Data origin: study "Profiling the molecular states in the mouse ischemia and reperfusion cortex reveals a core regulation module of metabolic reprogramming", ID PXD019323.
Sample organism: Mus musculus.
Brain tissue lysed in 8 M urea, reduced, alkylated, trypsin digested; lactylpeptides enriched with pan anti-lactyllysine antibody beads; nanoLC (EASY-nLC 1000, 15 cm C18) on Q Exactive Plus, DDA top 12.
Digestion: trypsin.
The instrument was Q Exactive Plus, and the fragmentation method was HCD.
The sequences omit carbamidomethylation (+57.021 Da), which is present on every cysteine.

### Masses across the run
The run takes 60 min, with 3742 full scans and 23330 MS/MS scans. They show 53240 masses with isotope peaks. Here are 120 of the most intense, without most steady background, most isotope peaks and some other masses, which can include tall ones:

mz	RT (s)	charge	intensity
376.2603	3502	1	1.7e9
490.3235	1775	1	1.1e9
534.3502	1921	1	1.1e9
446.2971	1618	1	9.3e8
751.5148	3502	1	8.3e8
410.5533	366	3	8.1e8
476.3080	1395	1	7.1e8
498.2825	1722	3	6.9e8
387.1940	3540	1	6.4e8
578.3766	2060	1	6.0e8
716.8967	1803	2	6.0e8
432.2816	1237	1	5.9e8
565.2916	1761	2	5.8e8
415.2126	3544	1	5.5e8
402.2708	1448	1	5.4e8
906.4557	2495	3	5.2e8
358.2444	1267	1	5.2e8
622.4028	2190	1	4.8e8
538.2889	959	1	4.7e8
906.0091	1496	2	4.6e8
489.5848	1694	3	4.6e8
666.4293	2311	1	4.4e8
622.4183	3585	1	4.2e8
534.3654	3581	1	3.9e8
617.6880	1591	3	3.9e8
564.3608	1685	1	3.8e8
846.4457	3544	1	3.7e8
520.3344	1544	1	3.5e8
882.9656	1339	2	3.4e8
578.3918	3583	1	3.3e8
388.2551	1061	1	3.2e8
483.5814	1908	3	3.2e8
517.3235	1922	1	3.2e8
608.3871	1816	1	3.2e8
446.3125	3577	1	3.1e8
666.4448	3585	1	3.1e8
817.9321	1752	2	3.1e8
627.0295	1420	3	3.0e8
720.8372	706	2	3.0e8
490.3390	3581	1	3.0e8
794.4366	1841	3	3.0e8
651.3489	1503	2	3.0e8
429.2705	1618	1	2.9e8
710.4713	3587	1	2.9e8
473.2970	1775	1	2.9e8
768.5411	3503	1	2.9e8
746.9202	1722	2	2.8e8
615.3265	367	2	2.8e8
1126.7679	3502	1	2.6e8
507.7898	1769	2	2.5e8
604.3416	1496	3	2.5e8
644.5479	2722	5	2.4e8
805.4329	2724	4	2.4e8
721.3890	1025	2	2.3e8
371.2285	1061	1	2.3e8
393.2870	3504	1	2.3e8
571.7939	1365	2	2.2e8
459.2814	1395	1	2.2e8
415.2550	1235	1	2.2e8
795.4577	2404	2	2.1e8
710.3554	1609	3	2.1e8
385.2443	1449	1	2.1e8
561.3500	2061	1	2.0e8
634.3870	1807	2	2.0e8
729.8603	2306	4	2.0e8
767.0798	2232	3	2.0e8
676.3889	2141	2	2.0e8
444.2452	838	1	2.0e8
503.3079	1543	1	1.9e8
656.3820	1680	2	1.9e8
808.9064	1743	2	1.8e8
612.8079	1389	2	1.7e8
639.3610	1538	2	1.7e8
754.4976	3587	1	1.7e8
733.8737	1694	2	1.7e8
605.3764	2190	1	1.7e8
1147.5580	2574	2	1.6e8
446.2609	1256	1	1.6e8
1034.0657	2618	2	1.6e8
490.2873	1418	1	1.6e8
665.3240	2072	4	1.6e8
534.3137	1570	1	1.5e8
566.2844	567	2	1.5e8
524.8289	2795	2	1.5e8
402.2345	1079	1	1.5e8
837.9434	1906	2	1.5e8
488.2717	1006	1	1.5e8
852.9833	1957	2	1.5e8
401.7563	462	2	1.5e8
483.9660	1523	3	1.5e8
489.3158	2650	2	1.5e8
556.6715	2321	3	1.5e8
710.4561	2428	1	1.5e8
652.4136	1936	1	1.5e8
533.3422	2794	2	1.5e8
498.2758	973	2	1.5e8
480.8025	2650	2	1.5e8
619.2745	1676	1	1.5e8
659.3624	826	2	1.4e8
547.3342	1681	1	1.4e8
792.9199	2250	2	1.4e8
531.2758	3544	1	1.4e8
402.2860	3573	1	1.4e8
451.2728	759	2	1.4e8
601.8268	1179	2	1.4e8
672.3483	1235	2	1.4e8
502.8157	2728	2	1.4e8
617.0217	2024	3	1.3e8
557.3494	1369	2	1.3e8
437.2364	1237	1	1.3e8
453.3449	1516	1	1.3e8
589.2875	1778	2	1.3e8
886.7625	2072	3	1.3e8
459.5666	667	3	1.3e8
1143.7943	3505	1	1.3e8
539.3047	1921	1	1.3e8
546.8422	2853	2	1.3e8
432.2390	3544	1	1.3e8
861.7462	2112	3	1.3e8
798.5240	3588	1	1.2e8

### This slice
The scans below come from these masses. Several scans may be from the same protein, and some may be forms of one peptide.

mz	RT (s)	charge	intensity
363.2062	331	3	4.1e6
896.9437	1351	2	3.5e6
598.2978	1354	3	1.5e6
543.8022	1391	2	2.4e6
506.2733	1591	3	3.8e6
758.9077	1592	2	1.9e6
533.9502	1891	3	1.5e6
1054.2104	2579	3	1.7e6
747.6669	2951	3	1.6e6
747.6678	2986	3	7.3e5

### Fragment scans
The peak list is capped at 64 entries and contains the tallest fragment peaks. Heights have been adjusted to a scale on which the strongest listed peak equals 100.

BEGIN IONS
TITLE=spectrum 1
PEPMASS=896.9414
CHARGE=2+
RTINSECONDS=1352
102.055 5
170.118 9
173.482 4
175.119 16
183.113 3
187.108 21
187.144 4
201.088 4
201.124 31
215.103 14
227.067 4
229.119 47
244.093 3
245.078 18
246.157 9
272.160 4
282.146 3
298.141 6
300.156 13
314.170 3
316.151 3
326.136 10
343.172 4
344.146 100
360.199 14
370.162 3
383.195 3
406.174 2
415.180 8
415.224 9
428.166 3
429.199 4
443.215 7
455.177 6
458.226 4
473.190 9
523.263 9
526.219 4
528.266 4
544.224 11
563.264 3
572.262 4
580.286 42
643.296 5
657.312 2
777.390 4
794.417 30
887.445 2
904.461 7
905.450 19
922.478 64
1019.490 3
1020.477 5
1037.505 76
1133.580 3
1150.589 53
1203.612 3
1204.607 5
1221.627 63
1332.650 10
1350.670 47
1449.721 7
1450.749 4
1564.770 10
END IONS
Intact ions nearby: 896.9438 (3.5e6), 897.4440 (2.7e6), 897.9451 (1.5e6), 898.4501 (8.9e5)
Matched peaks: immonium E (102.055), y1 (175.119), internal-DV-CO (187.108), internal-EA (201.088), a2 (201.124), internal-DV (215.103), internal-ED-H2O (227.067), b2 (229.119), internal-DQ (244.093), internal-ED (245.078), y2 (246.157), internal-K(hib)G (272.160), internal-VEA-H2O (282.146), internal-VEA (300.156), internal-EAL (314.170), a3 (316.151), b3-H2O (326.136), y3-NH3 (343.172), b3 (344.146), y3 (360.199), internal-GYNA (406.174), internal-EALD (429.199), b4 (443.215), internal-DQK(hib) (458.226), internal-EDVE (473.190), y4 (523.263), y5-NH3 (563.264), b5 (572.262), y5 (580.286), b6 (643.296), y6-NH3 (777.390), y6 (794.417), y7-NH3 (905.450), y7 (922.478), y8-H2O (1019.490), y8-NH3 (1020.477), y8 (1037.505), y9 (1150.589), y10-H2O (1203.612), y10-NH3 (1204.607), y10 (1221.627), y11-H2O (1332.650), y11 (1350.670), y13 (1564.770)
Proposed sequence: VEDVEALDQK(hib)GYNAR
Probability correct: 90%
Not ruled out: n/a

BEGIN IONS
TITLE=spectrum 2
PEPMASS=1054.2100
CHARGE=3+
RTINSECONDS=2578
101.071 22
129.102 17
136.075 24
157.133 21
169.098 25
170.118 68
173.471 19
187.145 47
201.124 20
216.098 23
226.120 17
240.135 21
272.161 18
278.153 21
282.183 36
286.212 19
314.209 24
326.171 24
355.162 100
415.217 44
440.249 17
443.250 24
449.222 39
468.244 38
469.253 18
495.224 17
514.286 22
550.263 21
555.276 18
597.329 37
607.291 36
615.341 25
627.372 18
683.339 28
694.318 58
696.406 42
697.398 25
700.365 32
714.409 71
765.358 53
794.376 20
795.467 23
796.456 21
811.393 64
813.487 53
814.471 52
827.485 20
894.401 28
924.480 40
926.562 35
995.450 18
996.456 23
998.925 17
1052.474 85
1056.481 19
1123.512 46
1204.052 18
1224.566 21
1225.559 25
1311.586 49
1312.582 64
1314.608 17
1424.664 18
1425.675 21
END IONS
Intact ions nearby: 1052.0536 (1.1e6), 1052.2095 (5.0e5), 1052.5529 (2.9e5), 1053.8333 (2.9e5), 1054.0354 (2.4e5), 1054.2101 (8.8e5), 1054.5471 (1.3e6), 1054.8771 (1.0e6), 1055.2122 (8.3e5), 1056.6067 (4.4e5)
Matched peaks: immonium Q (101.071), y1-H2O (129.102), b2-H2O (169.098), internal-SL (201.124), internal-SQ (216.098), internal-PAA (240.135), internal-SLA (272.161), y2 (278.153), b3-H2O (282.183), internal-K(hib)V-CO (286.212), internal-K(hib)V (314.209), internal-PAAD (355.162), internal-AEK(hib) (415.217), internal-EK(hib)V (443.250), y4 (449.222), internal-PAADL (468.244), internal-AEK(hib)V (514.286), y5 (550.263), internal-PAADLS (555.276), y6 (607.291), y7 (694.318), b6-H2O (696.406), b13^2 (697.398), b6 (714.409), y8 (765.358), b7-H2O (795.467), b7-NH3 (796.456), b7 (813.487), y9 (894.401), b8 (926.562), y10 (995.450), y11 (1052.474), y12 (1123.512), y13 (1224.566), y13 isotope (1225.559), y14 (1311.586), y14 isotope (1312.582), y15 (1424.664), y15 isotope (1425.675)
Proposed sequence: VSLAEK(hib)VIPAADLSQQISTAGTEASGTGNMK
Probability correct: 90%
Not ruled out: n/a

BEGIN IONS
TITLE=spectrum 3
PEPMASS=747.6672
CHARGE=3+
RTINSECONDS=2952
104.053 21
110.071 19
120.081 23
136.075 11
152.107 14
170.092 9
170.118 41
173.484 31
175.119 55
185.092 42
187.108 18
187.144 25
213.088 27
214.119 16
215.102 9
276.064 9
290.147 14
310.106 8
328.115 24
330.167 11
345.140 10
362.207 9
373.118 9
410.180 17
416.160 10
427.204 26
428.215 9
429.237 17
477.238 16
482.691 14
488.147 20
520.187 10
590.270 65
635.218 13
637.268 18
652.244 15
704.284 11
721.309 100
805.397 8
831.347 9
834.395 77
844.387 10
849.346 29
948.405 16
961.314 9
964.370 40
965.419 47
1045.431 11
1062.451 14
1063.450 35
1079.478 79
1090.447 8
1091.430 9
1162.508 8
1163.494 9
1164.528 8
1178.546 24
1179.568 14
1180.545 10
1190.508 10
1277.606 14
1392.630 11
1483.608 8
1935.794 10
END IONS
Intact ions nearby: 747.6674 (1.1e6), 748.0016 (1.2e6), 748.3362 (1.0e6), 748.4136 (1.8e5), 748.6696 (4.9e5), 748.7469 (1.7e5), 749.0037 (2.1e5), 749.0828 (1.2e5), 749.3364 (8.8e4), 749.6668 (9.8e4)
Matched peaks: immonium M (104.053), immonium H (110.071), immonium F (120.081), immonium Y (136.075), y1 (175.119), a2 (185.092), internal-DV-CO (187.108), b2 (213.088), internal-VN (214.119), internal-DV (215.102), internal-DC (276.064), y2 (290.147), b3-H2O (310.106), b3 (328.115), internal-K(hib)D (330.167), internal-FK(hib) (362.207), internal-PDC (373.118), y3-NH3 (410.180), internal-YHD (416.160), y3 (427.204), internal-DVVN (428.215), internal-K(hib)DV (429.237), internal-FK(hib)D (477.238), b7^2 (482.691), b4 (488.147), internal-PDCF (520.187), y4 (590.270), b5 (635.218), internal-DCFK(hib) (637.268), y5-NH3 (704.284), y5 (721.309), y6 (834.395), b6 (849.346), y7-NH3 (948.405), b7 (964.370), b8-H2O (1045.431), y8-NH3 (1062.451), b8 (1063.450), y8 (1079.478), b9 (1162.508), y9 (1178.546), y10 (1277.606), y11 (1392.630)
Proposed sequence: DPDCFK(hib)DVVNMLMYHDR
Probability correct: 45%
Not ruled out: PDDCFK(hib)DVVNMLMYHDR (15%)
The order of two neighbouring residues is in doubt.

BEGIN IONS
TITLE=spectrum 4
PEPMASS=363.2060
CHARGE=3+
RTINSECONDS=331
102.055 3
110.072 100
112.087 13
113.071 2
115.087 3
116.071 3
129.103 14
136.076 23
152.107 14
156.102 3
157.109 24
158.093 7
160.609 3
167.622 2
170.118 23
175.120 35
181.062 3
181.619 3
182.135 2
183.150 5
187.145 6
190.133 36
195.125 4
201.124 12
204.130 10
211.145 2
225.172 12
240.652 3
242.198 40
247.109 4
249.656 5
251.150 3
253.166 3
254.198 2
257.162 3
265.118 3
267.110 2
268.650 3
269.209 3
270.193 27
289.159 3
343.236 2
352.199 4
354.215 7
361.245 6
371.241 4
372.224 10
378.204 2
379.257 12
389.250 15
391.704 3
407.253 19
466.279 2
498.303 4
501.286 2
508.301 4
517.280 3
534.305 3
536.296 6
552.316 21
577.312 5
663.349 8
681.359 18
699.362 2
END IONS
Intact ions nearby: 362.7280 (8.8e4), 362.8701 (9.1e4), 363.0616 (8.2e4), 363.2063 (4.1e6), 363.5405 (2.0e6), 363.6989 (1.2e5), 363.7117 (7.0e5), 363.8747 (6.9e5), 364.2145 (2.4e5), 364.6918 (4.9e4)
Matched peaks: immonium E (102.055), immonium H (110.072), immonium R-NH3 (112.087), immonium Y (136.076), y1-H2O (157.109), y1-NH3 (158.093), y1 (175.120), b3-H2O^2 (195.125), b3^2 (204.130), a2 (242.198), internal-IH (251.150), b2-NH3 (253.166), internal-HE (267.110), b4^2 (268.650), b2 (270.193), y2-H2O (371.241), y2-NH3 (372.224), internal-YK(hib) (378.204), a3 (379.257), y2 (389.250), b3 (407.253), a4 (508.301), y3-H2O (534.305), b4 (536.296), y3 (552.316), y4-H2O (663.349), y4 (681.359), b5 (699.362)
Proposed sequence: RIHEYK(hib)R
Probability correct: 90%
Not ruled out: n/a

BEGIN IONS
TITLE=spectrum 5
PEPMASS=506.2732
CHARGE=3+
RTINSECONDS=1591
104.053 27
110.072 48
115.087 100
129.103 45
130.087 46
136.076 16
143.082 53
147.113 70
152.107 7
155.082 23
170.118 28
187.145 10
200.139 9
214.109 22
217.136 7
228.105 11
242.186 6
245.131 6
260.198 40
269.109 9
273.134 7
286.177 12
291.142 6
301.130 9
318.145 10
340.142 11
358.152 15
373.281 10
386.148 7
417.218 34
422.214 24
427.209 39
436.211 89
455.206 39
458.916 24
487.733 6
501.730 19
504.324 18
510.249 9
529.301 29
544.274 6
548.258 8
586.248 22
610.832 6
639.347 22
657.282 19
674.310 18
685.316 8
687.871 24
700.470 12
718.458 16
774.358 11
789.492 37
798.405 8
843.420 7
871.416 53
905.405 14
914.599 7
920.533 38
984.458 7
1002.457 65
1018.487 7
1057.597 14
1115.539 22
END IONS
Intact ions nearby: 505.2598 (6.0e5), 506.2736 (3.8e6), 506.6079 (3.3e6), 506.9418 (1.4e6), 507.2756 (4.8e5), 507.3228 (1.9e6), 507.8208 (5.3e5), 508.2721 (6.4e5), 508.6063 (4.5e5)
Matched peaks: immonium M (104.053), immonium H (110.072), a2 (115.087), y1-H2O (129.103), y1-NH3 (130.087), immonium Y (136.076), b2 (143.082), y1 (147.113), internal-PG (155.082), y3^2 (187.145), internal-MI-CO (217.136), y2-H2O (242.186), internal-MI (245.131), y2 (260.198), internal-HM (269.109), internal-YH-CO (273.134), internal-AK(hib) (286.177), internal-YH (301.130), internal-PGY (318.145), internal-HMA (340.142), internal-GYH (358.152), y3 (373.281), internal-MAK(hib) (417.218), internal-PGYH (455.206), y11^3 (458.916), y4 (504.324), y8^2 (529.301), internal-MAK(hib)M (548.258), internal-PGYHM (586.248), y9^2 (610.832), y10^2 (639.347), internal-PGYHMA (657.282), y11^2 (687.871), y5 (718.458), y6 (789.492), y7 (920.533), y8 (1057.597)
Proposed sequence: AAPGYHMAK(hib)MIIK
Probability correct: 90%
Not ruled out: n/a

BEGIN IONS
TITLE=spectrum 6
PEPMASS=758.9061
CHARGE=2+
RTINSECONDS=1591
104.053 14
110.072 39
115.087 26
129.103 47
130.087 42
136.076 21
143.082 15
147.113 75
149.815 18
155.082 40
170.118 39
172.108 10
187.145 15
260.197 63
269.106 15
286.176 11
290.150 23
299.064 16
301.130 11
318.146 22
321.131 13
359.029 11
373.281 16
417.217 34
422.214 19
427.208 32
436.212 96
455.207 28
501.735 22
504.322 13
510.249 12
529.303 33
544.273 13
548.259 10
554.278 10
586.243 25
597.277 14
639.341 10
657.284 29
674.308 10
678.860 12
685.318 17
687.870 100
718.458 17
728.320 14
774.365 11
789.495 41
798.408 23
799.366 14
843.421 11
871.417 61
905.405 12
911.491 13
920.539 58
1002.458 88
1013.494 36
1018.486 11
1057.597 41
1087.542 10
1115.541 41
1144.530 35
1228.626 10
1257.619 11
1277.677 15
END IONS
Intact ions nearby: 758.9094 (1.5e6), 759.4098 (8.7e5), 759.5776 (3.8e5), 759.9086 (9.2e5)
The same neutral mass as scan 5, at another charge and at about the same time. Shared peaks include scan 5's y4, y5, y6, y7, y8, y8^2, y10^2 and y11^2.
Matched peaks: immonium M (104.053), immonium H (110.072), a2 (115.087), y1-H2O (129.103), y1-NH3 (130.087), immonium Y (136.076), b2 (143.082), y1 (147.113), internal-PG (155.082), y2 (260.197), internal-HM (269.106), internal-AK(hib) (286.176), internal-YH (301.130), internal-PGY (318.146), y3 (373.281), internal-MAK(hib) (417.217), internal-PGYH (455.207), y4 (504.322), y8^2 (529.303), internal-MAK(hib)M (548.259), internal-HMAK(hib) (554.278), internal-PGYHM (586.243), b6 (597.277), y10^2 (639.341), internal-PGYHMA (657.284), y11^2 (687.870), y5 (718.458), b7 (728.320), y6 (789.495), b8 (799.366), y7 (920.539), b9 (1013.494), y8 (1057.597), b10 (1144.530), b11 (1257.619), y10 (1277.677)
Proposed sequence: AAPGYHMAK(hib)MIIK
Probability correct: 90%
Not ruled out: n/a

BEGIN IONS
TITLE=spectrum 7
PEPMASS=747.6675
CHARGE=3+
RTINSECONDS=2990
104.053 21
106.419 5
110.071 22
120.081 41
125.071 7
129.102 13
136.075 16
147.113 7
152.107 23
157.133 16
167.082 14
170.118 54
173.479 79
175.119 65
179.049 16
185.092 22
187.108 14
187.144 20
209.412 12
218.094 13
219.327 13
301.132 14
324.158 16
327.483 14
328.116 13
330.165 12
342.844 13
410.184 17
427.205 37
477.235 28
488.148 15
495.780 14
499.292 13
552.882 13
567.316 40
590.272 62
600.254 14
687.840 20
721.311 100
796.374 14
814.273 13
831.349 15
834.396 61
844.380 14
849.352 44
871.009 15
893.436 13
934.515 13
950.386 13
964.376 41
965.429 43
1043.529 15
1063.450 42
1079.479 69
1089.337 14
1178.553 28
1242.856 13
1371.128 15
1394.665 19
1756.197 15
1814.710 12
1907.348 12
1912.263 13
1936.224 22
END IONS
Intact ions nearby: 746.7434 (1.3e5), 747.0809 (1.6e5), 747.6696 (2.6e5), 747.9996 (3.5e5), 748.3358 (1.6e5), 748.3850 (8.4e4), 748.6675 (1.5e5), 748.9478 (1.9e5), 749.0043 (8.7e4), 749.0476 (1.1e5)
Matched peaks: none
Proposed sequence: no peptide assigned

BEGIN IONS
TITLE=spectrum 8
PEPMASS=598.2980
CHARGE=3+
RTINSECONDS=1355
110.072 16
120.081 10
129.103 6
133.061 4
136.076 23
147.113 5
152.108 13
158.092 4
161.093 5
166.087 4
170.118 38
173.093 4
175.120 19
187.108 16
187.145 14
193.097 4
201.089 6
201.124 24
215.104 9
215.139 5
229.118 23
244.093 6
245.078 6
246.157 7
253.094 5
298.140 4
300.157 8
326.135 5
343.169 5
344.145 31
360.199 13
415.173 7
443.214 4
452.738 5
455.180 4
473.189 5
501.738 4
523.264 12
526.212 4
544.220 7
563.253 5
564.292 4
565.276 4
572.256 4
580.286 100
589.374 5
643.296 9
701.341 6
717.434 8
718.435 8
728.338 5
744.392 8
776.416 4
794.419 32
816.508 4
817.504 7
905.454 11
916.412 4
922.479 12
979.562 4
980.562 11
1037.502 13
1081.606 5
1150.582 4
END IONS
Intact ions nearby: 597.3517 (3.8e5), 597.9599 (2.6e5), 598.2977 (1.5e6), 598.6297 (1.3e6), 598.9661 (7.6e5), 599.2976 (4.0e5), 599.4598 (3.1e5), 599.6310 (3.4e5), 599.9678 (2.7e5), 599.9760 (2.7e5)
Same neutral mass as scan 1, at another charge and at about the same time. Recurring here: scan 1's y2, y3, y4, y5, y6, y7, y8 and y9.
Matched peaks: immonium Y (136.076), y1-NH3 (158.092), internal-EA-CO (173.093), y1 (175.120), internal-DV-CO (187.108), internal-EA (201.089), a2 (201.124), internal-DV (215.104), b2 (229.118), internal-DQ (244.093), internal-ED (245.078), y2 (246.157), internal-VEA (300.157), b3-H2O (326.135), y3-NH3 (343.169), b3 (344.145), y3 (360.199), b4 (443.214), internal-EDVE (473.189), y4 (523.264), y5-NH3 (563.253), y14^3 (565.276), b5 (572.256), y5 (580.286), b6 (643.296), y6 (794.419), y7-NH3 (905.454), y7 (922.479), y8 (1037.502), y9 (1150.582)
Proposed sequence: VEDVEALDQK(hib)GYNAR
Probability correct: 90%
Not ruled out: n/a

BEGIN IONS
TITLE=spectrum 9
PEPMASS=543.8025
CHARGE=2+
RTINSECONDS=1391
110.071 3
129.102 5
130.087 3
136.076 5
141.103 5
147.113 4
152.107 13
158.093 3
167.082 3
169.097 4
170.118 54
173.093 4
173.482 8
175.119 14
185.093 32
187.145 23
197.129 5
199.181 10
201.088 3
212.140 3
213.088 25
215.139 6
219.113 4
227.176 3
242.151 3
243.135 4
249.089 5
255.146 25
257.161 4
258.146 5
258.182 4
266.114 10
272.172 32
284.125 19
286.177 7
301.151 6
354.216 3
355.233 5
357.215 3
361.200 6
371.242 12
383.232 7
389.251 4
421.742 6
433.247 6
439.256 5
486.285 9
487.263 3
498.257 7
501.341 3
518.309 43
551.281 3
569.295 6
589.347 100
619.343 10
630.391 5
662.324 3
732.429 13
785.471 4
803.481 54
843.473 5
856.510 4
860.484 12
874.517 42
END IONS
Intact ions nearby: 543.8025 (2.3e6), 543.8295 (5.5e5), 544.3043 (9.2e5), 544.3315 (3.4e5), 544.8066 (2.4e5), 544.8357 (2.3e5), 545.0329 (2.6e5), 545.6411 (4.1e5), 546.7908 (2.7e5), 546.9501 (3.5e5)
Matched peaks: internal-PA-CO (141.103), y1-NH3 (158.093), internal-PA (169.097), y1 (175.119), a2 (185.093), internal-VP (197.129), b2 (213.088), internal-AF (219.113), y2-NH3 (255.146), internal-AK(hib)-CO (258.182), b3-H2O (266.114), y2 (272.172), b3 (284.125), internal-AK(hib) (286.177), y3-NH3 (354.216), internal-AK(hib)A (357.215), y3 (371.242), internal-PAK(hib) (383.232), internal-K(hib)AF (433.247), y8^2 (486.285), b4 (498.257), y4 (518.309), b5-H2O (551.281), b5 (569.295), y5 (589.347), y6 (803.481), y7 (874.517)
Proposed sequence: DPAK(hib)AFVPR
Probability correct: 90%
Not ruled out: n/a

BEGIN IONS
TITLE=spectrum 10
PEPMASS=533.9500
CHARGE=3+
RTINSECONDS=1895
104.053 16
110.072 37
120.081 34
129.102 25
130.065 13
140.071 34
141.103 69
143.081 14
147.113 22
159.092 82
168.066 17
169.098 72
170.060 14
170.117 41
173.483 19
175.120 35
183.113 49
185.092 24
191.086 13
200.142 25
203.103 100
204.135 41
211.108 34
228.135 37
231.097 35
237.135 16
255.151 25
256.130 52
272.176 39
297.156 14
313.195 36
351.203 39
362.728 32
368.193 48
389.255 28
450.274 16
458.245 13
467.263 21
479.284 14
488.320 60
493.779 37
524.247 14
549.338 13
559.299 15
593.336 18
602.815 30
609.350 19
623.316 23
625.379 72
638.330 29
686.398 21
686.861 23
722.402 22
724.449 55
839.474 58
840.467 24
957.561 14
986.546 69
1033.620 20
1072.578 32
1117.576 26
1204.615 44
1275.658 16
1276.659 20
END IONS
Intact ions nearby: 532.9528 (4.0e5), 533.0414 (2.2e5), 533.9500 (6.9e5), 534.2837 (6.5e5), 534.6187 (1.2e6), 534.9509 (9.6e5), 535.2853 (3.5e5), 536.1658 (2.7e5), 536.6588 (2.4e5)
Matched peaks: immonium M (104.053), immonium H (110.072), immonium F (120.081), internal-PA-CO (141.103), internal-PA (169.098), y1 (175.120), a2 (200.142), b2-NH3 (211.108), b2 (228.135), internal-VH (237.135), internal-PAS (256.130), y4^2 (313.195), y5^2 (362.728), y2 (389.255), y11^3 (458.245), y3 (488.320), y7^2 (493.779), y8^2 (559.299), y9^2 (602.815), y4 (625.379), y10^2 (638.330), y11^2 (686.861), y5 (724.449), y6 (839.474), y7 (986.546), y8 (1117.576), y9 (1204.615), y10 (1275.658), y10 isotope (1276.659)
Proposed sequence: INPASMFDVHVK(hib)R
Probability correct: 90%
Not ruled out: n/a

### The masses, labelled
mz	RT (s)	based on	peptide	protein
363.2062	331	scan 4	RIHEYK(hib)R	Pygb (or a close relative)
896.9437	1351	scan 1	VEDVEALDQK(hib)GYNAR	Pygb
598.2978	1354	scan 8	VEDVEALDQK(hib)GYNAR	Pygb
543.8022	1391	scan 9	DPAK(hib)AFVPR	Pygb
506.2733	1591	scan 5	AAPGYHMAK(hib)MIIK	Pygb (or a close relative)
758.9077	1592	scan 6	AAPGYHMAK(hib)MIIK	Pygb (or a close relative)
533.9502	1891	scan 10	INPASMFDVHVK(hib)R	Pygb
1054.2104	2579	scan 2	VSLAEK(hib)VIPAADLSQQISTAGTEASGTGNMK	Pygb
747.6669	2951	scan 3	DPDCFK(hib)DVVNMLMYHDR (only a guess)	Pygb, if the peptide is right
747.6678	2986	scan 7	no label	-

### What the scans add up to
- Scans 1, 2, 4, 5, 6, 8, 9 and 10: 6 peptides of Glycogen phosphorylase, brain form (Pygb, Q8CI94). These scans cover residues 558-576, 594-602, 610-622, 651-681 and 716-730 of its 843 residues. 2 of the peptides could also come from a close relative. Scan 3 may belong here too.